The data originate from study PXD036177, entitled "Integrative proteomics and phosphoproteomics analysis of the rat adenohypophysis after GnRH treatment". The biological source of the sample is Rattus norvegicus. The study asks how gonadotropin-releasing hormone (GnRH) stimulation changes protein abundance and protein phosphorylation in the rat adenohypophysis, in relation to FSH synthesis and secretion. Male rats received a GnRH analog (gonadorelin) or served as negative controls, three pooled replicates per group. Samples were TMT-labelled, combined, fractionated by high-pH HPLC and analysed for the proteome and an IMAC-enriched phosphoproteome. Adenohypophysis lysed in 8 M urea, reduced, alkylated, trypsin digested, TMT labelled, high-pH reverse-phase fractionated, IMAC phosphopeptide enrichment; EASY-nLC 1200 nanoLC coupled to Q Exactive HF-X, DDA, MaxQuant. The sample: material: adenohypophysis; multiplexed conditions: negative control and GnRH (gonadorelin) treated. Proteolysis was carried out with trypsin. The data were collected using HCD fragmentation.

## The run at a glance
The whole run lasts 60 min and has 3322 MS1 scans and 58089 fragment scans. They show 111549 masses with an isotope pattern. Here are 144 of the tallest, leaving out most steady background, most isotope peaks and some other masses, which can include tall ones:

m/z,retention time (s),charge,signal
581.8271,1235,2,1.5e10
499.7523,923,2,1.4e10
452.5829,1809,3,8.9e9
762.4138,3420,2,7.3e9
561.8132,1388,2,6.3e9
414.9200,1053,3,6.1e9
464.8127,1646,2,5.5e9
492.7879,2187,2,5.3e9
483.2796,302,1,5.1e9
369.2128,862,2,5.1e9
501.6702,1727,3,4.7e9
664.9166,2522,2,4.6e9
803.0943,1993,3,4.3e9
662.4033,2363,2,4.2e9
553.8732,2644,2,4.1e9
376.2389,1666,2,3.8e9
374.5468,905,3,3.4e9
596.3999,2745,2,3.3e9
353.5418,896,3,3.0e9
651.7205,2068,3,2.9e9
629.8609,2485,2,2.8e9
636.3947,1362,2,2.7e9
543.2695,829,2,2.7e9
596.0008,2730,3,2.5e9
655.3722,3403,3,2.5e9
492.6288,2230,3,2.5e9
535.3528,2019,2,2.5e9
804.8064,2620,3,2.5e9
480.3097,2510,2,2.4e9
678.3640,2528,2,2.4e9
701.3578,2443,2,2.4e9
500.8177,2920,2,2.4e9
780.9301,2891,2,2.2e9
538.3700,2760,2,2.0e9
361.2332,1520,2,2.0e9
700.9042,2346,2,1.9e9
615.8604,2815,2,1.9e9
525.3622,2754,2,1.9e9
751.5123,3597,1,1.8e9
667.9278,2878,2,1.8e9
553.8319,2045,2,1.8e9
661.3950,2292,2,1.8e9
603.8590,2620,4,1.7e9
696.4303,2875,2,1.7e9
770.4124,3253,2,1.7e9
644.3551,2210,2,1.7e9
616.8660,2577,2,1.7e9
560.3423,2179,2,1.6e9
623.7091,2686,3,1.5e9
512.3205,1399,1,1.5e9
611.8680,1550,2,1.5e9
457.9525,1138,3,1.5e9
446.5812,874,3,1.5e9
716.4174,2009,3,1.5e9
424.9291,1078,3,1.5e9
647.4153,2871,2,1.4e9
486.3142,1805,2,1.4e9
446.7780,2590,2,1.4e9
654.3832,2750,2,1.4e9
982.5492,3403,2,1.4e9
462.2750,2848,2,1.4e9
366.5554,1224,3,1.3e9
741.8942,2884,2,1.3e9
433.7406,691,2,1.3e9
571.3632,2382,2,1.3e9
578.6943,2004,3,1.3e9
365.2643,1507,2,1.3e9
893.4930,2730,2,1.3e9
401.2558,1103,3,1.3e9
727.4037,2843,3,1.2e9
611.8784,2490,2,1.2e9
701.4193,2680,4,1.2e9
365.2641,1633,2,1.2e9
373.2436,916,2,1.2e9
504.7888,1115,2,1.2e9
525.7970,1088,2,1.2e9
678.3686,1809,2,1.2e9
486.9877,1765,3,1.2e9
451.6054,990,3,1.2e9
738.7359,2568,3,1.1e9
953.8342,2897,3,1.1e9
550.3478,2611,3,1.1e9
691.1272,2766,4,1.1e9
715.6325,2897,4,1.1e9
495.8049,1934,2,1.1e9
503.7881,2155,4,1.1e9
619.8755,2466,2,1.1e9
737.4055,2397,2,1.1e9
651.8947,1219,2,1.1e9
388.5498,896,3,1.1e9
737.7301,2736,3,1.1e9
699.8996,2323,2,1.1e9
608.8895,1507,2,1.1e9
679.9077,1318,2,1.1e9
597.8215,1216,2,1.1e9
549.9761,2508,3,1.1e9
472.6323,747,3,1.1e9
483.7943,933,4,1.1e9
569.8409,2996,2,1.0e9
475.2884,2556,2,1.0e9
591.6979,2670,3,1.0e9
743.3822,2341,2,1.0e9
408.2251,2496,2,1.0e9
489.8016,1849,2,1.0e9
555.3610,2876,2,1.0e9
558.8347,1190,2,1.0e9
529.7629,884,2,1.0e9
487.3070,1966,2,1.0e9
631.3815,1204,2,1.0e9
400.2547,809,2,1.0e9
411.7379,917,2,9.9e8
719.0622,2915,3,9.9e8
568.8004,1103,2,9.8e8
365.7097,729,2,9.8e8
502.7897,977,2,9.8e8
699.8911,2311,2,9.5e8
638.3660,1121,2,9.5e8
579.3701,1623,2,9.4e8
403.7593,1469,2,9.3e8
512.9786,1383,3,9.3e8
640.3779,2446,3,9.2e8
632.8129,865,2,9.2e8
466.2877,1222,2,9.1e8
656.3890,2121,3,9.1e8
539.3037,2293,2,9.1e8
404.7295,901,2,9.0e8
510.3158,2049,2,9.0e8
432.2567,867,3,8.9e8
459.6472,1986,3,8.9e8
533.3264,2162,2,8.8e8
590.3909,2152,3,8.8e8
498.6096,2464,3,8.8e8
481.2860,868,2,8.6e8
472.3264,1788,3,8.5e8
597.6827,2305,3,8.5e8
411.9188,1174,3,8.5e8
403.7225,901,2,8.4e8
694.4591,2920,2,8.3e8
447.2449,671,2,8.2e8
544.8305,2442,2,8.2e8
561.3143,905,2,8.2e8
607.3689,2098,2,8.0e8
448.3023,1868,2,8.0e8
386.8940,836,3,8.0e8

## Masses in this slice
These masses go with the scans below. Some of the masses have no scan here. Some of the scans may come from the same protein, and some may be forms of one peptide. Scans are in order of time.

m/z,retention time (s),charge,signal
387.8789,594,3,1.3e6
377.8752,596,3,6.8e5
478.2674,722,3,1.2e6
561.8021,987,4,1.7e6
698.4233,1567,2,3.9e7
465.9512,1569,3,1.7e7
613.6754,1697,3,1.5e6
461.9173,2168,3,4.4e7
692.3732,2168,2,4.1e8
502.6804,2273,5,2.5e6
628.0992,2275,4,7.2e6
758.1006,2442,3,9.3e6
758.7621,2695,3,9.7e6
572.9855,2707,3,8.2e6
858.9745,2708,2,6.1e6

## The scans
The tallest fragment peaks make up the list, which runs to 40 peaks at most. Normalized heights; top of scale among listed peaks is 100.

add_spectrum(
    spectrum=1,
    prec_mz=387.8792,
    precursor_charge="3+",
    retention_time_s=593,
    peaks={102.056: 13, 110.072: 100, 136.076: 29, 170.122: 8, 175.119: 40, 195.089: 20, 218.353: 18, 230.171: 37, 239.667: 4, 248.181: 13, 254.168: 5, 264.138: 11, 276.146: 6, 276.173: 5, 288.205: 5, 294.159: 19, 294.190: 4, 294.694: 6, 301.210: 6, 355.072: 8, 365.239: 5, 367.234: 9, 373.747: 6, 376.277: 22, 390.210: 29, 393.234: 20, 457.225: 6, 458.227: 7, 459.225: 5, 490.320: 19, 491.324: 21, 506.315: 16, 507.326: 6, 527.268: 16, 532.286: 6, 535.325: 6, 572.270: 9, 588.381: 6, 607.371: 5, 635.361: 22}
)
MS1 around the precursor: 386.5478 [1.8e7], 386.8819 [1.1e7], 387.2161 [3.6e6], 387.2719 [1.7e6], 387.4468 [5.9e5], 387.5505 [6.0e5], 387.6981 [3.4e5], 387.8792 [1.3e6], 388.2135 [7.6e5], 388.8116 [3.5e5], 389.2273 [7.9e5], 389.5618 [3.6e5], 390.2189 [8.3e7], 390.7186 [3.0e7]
Candidate: [TMT6plex]-YIEHNTR, high
Protein: Pleckstrin homology domain interacting protein (Phip, F1M3B3)
Ions assigned: 175.12: y1 +R; 390.21: y3 +NT; 527.27: y4 +H; 264.14: y4++; 393.23: b1 +[TMT6plex]-Y; 506.32: b2 +I; 635.36: b3 +E; 365.24: a1; 607.37: a3; 102.06: immonium E; 110.07: immonium H; 136.08: immonium Y; 230.17: tag ion

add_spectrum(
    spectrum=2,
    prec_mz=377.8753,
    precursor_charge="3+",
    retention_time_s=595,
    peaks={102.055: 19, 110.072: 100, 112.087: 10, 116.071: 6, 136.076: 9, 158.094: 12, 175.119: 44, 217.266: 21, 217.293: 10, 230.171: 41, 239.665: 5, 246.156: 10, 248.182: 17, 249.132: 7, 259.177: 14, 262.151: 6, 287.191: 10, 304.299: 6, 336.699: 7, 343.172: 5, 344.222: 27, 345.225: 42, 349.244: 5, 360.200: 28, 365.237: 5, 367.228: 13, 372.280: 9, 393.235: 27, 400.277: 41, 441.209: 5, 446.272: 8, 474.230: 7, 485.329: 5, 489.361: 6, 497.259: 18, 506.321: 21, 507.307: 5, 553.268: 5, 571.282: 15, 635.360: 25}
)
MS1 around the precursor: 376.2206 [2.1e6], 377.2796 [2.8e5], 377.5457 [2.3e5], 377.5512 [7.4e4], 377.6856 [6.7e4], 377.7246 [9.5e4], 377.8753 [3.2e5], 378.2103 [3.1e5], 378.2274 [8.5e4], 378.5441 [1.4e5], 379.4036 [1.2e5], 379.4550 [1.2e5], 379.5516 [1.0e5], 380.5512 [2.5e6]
Candidate: [TMT6plex]-YIEHNAR, very high
Protein: a variant or close relative of Pleckstrin homology domain interacting protein (Phip, F1M3B3)
Ions assigned: 175.12: y1 +R; 246.16: y2 +A; 360.20: y3 +N; 497.26: y4 +H; 249.13: y4++; 393.24: b1 +[TMT6plex]-Y; 506.32: b2 +I; 635.36: b3 +E; 158.09: y1-NH3; 343.17: y3-NH3; 365.24: a1; 102.06: immonium E; 110.07: immonium H; 112.09: immonium R-NH3; 136.08: immonium Y; 230.17: tag ion

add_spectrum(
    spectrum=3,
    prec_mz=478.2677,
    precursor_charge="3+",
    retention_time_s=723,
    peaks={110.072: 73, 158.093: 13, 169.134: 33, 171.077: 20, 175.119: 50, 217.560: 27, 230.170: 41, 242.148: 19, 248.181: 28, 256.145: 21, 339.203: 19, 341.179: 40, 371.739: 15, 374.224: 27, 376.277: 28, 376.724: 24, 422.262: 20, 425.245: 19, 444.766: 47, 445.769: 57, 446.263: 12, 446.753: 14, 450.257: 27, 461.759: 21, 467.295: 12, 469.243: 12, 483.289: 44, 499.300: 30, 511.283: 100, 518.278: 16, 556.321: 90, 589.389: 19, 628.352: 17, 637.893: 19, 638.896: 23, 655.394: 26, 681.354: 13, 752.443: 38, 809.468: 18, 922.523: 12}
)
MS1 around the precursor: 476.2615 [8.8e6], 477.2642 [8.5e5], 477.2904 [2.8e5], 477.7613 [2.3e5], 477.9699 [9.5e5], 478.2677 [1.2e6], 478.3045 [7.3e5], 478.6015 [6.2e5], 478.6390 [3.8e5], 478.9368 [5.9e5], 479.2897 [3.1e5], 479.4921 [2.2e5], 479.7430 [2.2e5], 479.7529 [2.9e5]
Candidate: [TMT6plex]-SGHP[Oxidation]GPVGPAGVR, high
Protein: Collagen alpha-2(I) chain (Col1a2, P02466)
Ions assigned: 175.12: y1 +R; 499.30: y5; 556.32: y6 +G; 655.39: y7 +V; 752.44: y8 +P; 376.72: y8++; 809.47: y9 +G; 461.76: y10++ +P[Oxidation]; 374.22: b2 +[TMT6plex]-SG; 511.28: b3 +H; 256.15: b3++; 681.35: b5 +P[Oxidation]G; 341.18: b5++; 158.09: y1-NH3; 483.29: a3; 171.08: internal-P[Oxidation]G; 110.07: immonium H; 230.17: tag ion

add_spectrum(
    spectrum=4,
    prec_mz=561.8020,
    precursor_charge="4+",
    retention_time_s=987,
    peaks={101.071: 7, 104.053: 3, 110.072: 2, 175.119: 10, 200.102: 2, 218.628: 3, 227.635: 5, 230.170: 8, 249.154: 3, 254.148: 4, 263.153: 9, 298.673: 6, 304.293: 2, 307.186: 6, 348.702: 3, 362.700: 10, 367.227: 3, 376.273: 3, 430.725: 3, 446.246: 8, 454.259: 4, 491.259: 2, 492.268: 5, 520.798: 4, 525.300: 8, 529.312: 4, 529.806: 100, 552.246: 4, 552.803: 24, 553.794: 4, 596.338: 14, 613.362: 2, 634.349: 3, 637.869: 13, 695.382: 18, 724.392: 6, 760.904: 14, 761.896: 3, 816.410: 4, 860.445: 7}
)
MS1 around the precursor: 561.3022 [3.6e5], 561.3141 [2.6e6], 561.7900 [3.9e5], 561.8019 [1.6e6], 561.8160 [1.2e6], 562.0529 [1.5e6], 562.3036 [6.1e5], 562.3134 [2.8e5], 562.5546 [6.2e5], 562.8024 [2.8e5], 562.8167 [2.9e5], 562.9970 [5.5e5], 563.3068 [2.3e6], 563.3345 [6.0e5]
Candidate: [TMT6plex]-HSAAQMN[Deamidated]GK[TMT6plex]PESSSVVR, very high
Protein: Pleckstrin homology domain interacting protein (Phip, F1M3B3)
Ions assigned: 175.12: y1 +R; 634.35: y6; 860.45: y8 +PE; 430.73: y8++; 637.87: y10++ +GK[TMT6plex]; 695.38: y11++ +N[Deamidated]; 760.90: y12++ +M; 367.23: b1 +[TMT6plex]-H; 454.26: b2 +S; 227.64: b2++; 525.30: b3 +A; 263.15: b3++; 596.34: b4 +A; 298.67: b4++; 724.39: b5 +Q; 362.70: b5++; 529.31: y5-H2O; 816.41: y13-NH3++; 218.63: b2-H2O++; 254.15: b3-H2O++; 200.10: internal-AQ; 101.07: immonium Q; 104.05: immonium M; 110.07: immonium H; 230.17: tag ion

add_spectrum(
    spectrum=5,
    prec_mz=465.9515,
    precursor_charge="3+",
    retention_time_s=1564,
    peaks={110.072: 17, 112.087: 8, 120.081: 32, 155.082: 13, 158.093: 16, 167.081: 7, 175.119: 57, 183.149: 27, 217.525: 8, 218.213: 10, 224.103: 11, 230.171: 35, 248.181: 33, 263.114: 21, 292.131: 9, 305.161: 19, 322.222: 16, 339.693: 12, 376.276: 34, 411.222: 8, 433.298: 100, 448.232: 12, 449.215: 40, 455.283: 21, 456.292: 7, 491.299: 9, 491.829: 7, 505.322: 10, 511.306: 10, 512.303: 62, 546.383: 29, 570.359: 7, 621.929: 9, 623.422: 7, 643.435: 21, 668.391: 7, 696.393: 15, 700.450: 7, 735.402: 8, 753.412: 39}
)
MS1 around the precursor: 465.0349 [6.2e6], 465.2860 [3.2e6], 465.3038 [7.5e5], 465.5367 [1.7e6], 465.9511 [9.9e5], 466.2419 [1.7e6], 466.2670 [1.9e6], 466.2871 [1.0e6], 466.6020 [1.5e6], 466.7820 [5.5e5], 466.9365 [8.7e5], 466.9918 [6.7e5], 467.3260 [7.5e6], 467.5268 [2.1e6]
Candidate: [TMT6plex]-GPAGPSGPIGK[TMT6plex], very high
Protein: Collagen alpha-2(I) chain (Col1a2, P02466)
Ions assigned: 376.28: y1 +K[TMT6plex]; 433.30: y2 +G; 546.38: y3 +I; 643.44: y4 +P; 322.22: y4++; 700.45: y5 +G; 455.28: b3 +[TMT6plex]-GPA; 512.30: b4 +G; 696.39: b6 +PS; 753.41: b7 +G; 735.40: b7-H2O; 668.39: a6; 155.08: internal-GP; 230.17: tag ion

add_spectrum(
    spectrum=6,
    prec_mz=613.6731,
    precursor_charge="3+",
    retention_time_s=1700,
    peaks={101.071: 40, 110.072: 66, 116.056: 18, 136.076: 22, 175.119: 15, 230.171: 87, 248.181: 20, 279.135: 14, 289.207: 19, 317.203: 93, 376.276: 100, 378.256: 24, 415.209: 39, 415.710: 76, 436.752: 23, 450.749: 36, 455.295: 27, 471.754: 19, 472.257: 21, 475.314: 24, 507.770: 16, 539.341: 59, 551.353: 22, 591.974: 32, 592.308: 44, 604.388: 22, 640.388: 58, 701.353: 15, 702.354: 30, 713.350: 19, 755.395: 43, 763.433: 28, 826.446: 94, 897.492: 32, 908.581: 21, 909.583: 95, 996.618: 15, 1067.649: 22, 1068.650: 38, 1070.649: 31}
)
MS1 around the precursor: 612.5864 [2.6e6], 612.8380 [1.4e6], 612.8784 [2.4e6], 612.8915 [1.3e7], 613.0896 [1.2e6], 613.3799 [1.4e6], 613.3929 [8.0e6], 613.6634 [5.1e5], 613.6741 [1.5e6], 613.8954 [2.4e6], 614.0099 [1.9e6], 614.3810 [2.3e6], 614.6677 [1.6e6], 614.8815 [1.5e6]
Candidate: [TMT6plex]-HLAPDHLLQIC[Carbamidomethyl]HR, very high
Protein: Pleckstrin homology domain interacting protein (Phip, F1M3B3)
Ions assigned: 175.12: y1 +R; 713.35: y5; 826.45: y6 +L; 551.35: b3 +[TMT6plex]-HLA; 763.43: b5 +PD; 450.75: b6++ +H; 101.07: immonium Q; 110.07: immonium H; 230.17: tag ion

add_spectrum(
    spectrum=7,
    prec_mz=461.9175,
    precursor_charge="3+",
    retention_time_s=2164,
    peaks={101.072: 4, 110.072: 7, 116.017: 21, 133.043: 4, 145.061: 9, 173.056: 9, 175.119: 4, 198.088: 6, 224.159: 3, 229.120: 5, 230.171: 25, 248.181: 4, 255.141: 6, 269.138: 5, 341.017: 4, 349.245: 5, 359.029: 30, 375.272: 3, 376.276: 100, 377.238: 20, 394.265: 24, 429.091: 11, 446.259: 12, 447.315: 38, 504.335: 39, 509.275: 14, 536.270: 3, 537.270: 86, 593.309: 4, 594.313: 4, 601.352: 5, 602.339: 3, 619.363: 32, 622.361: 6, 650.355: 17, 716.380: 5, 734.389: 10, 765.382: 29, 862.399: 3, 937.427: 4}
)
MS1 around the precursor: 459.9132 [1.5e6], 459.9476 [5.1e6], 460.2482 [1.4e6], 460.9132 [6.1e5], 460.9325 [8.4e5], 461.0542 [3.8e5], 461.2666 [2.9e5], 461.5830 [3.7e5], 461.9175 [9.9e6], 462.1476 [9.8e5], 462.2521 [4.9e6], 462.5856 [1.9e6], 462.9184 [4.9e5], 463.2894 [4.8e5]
Candidate: [TMT6plex]-FC[Carbamidomethyl]LDN[Deamidated]GAK[TMT6plex], very high
Protein: Phosphoglycerate kinase 1 (Pgk1, P16617)
Ions assigned: 376.28: y1 +K[TMT6plex]; 447.32: y2 +A; 224.16: y2++; 504.34: y3 +G; 619.36: y4 +N[Deamidated]; 734.39: y5 +D; 377.24: b1 +[TMT6plex]-F; 537.27: b2 +C[Carbamidomethyl]; 650.36: b3 +L; 765.38: b4 +D; 937.43: b6 +N[Deamidated]G; 601.35: y4-H2O; 602.34: y4-NH3; 716.38: y5-H2O; 862.40: b5-H2O; 349.25: a1; 509.28: a2; 622.36: a3; 145.06: internal-N[Deamidated]G-CO; 173.06: internal-N[Deamidated]G; 229.12: internal-LD; 133.04: immonium C(cam); 230.17: tag ion

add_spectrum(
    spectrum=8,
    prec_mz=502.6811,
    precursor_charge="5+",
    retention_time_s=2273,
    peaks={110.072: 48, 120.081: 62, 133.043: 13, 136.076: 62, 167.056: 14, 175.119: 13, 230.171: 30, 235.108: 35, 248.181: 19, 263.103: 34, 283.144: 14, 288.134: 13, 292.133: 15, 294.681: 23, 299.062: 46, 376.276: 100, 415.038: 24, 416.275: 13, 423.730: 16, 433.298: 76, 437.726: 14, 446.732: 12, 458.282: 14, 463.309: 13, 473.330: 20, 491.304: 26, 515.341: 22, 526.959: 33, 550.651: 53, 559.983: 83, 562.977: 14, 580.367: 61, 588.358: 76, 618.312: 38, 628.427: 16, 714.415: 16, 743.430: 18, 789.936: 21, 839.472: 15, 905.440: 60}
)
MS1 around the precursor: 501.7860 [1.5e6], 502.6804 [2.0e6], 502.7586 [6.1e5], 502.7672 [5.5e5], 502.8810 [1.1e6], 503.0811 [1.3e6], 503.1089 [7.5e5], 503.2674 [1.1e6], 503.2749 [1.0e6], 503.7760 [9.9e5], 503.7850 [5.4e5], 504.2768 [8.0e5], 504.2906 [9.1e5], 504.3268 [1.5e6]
Candidate: [TMT6plex]-SVVLMSHLGRPDGVPM[Oxidation]PDK[TMT6plex], high
Protein: Phosphoglycerate kinase 1 (Pgk1, P16617)
Ions assigned: 376.28: y1 +K[TMT6plex]; 491.30: y2 +D; 588.36: y3 +P; 294.68: y3++; 416.28: b2 +[TMT6plex]-SV; 515.34: b3 +V; 628.43: b4 +L; 789.94: b13++; 526.96: b13+++; 839.47: b14++ +V; 559.98: b14+++; 110.07: immonium H; 230.17: tag ion

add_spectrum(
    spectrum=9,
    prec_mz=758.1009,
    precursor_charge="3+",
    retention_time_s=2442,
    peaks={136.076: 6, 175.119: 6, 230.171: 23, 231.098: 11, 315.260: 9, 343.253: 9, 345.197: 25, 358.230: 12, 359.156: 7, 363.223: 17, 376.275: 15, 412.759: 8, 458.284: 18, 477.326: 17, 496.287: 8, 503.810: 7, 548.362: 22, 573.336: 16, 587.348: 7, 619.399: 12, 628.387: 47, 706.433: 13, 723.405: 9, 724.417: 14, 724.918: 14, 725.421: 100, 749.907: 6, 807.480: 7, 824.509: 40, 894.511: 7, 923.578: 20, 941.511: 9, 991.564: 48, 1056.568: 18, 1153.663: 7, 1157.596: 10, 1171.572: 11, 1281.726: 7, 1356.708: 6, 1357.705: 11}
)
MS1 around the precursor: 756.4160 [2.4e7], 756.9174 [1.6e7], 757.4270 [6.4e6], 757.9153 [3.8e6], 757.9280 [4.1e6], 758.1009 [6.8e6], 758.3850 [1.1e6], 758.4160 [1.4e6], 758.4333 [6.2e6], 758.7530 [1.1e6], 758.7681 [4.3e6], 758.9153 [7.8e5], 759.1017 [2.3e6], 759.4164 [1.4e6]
Candidate: [TMT6plex]-IAVDPVVTEQPSTSAATK[TMT6plex], very high
Protein: Pleckstrin homology domain interacting protein (Phip, F1M3B3)
Ions assigned: 376.28: y1 +K[TMT6plex]; 477.33: y2 +T; 548.36: y3 +A; 619.40: y4 +A; 706.43: y5 +S; 807.48: y6 +T; 894.51: y7 +S; 991.56: y8 +P; 496.29: y8++; 343.25: b1 +[TMT6plex]-I; 628.39: b4 +AVD; 824.51: b6 +PV; 923.58: b7 +V; 1153.66: b9 +TE; 1281.73: b10 +Q; 315.26: a1; 231.10: internal-TE; 359.16: internal-TEQ; 230.17: tag ion

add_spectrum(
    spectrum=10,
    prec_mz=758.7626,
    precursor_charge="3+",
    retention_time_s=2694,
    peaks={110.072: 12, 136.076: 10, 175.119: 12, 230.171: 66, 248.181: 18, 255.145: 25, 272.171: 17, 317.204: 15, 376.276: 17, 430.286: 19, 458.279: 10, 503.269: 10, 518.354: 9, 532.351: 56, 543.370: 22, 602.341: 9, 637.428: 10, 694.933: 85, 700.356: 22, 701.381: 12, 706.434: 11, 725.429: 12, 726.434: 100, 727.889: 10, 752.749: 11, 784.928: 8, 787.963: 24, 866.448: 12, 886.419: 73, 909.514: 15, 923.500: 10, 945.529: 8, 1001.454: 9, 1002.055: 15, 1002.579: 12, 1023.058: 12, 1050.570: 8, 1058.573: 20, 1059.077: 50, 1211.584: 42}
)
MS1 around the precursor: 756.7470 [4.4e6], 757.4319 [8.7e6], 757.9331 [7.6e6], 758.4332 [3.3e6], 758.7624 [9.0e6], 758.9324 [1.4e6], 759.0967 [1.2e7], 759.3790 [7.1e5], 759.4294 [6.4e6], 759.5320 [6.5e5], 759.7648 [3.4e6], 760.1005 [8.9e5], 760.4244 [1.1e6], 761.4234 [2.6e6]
Candidate: [TMT6plex]-SLIYK[TMT6plex]PLDGEWGANPR, very high
Protein: Pleckstrin homology domain interacting protein (Phip, F1M3B3)
Ions assigned: 175.12: y1 +R; 272.17: y2 +P; 700.36: y6; 886.42: y8 +GE; 1001.45: y9 +D; 1211.58: y11 +PL; 784.93: y12++ +K[TMT6plex]; 866.45: y13++ +Y; 317.20: b1 +[TMT6plex]-S; 430.29: b2 +L; 543.37: b3 +I; 706.43: b4 +Y; 532.35: b5++ +K[TMT6plex]; 694.93: b8++ +PLD; 787.96: b10++ +GE; 909.51: b12++ +WG; 1002.06: b14++ +AN; 1050.57: b15++ +P; 255.15: y2-NH3; 752.75: prec-H2O+++; 136.08: immonium Y; 230.17: tag ion

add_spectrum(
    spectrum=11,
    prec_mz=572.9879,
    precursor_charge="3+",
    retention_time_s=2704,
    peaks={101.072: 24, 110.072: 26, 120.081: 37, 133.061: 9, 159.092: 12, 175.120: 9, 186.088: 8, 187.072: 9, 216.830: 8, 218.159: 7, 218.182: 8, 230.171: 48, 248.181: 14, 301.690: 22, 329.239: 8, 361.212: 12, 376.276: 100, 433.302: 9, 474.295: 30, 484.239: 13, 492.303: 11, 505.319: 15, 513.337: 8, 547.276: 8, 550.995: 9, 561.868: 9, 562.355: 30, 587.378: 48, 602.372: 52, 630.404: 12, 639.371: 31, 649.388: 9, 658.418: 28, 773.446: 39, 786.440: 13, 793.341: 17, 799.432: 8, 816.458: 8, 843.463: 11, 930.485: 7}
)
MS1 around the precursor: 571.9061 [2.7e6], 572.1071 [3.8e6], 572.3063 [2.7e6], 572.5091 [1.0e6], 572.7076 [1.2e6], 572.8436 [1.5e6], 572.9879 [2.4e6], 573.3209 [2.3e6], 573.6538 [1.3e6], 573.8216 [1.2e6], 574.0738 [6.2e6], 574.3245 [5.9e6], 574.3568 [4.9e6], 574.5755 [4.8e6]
Candidate: [TMT6plex]-VYFFGSGQPEK[TMT6plex], very high
Protein: Pleckstrin homology domain interacting protein (Phip, F1M3B3)
Ions assigned: 376.28: y1 +K[TMT6plex]; 505.32: y2 +E; 602.37: y3 +P; 301.69: y3++; 329.24: b1 +[TMT6plex]-V; 492.30: b2 +Y; 639.37: b3 +F; 786.44: b4 +F; 843.46: b5 +G; 474.30: b2-H2O; 186.09: internal-GQ; 101.07: immonium Q; 120.08: immonium F; 230.17: tag ion

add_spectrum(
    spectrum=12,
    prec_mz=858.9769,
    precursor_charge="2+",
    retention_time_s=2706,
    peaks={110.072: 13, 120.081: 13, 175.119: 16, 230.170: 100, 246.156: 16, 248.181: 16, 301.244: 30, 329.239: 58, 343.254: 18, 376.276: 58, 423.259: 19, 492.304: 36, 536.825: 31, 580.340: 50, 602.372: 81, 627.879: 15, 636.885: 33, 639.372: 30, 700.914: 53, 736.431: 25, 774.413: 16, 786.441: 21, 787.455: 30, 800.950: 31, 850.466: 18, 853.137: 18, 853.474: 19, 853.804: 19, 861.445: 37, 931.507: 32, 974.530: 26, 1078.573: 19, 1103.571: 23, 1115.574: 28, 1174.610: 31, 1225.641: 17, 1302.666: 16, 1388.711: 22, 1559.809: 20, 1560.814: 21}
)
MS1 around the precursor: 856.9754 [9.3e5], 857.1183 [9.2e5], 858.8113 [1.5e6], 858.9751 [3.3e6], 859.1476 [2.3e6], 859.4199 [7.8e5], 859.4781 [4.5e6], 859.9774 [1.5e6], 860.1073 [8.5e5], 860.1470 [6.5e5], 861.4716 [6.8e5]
The same neutral mass as scan 11, at another charge and at about the same time. Shared peaks include that scan's b1, b2, b3, b4, y1 and y3.
Candidate: [TMT6plex]-VYFFGSGQPEK[TMT6plex], very high
Protein: Pleckstrin homology domain interacting protein (Phip, F1M3B3)
Ions assigned: 376.28: y1 +K[TMT6plex]; 602.37: y3 +PE; 787.46: y5 +GQ; 931.51: y7 +GS; 1078.57: y8 +F; 1225.64: y9 +F; 1388.71: y10 +Y; 329.24: b1 +[TMT6plex]-V; 492.30: b2 +Y; 639.37: b3 +F; 786.44: b4 +F; 1115.57: b8; 301.24: a1; 850.47: prec-NH3++; 120.08: immonium F; 230.17: tag ion

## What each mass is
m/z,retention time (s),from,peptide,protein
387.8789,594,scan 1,[TMT6plex]-YIEHNTR,Phip
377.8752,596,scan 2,[TMT6plex]-YIEHNAR,a variant or close relative of Phip
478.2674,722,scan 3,[TMT6plex]-SGHP[Oxidation]GPVGPAGVR,Col1a2
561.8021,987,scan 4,[TMT6plex]-HSAAQMN[Deamidated]GK[TMT6plex]PESSSVVR,Phip
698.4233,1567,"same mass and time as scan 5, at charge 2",[TMT6plex]-GPAGPSGPIGK[TMT6plex],Col1a2
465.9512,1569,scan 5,[TMT6plex]-GPAGPSGPIGK[TMT6plex],Col1a2
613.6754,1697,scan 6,[TMT6plex]-HLAPDHLLQIC[Carbamidomethyl]HR,Phip
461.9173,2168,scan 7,[TMT6plex]-FC[Carbamidomethyl]LDN[Deamidated]GAK[TMT6plex],Pgk1
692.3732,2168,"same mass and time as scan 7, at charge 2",[TMT6plex]-FC[Carbamidomethyl]LDN[Deamidated]GAK[TMT6plex],Pgk1
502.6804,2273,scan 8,[TMT6plex]-SVVLMSHLGRPDGVPM[Oxidation]PDK[TMT6plex],Pgk1
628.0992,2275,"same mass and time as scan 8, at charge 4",[TMT6plex]-SVVLMSHLGRPDGVPM[Oxidation]PDK[TMT6plex],Pgk1
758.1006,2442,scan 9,[TMT6plex]-IAVDPVVTEQPSTSAATK[TMT6plex],Phip
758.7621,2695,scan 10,[TMT6plex]-SLIYK[TMT6plex]PLDGEWGANPR,Phip
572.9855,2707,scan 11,[TMT6plex]-VYFFGSGQPEK[TMT6plex],Phip
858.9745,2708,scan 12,[TMT6plex]-VYFFGSGQPEK[TMT6plex],Phip

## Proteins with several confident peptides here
- Scans 1, 2, 4, 6, 9, 10, 11 and 12: 7 peptides of Pleckstrin homology domain interacting protein (Phip, F1M3B3) or of its close relatives.
- Scans 3 and 5: 2 peptides of Collagen alpha-2(I) chain (Col1a2, P02466). These scans cover residues 1060-1070 and 1074-1086 of its 1372 residues.
- Scans 7 and 8: 2 peptides of Phosphoglycerate kinase 1 (Pgk1, P16617). These scans cover residues 49-75 of its 417 residues.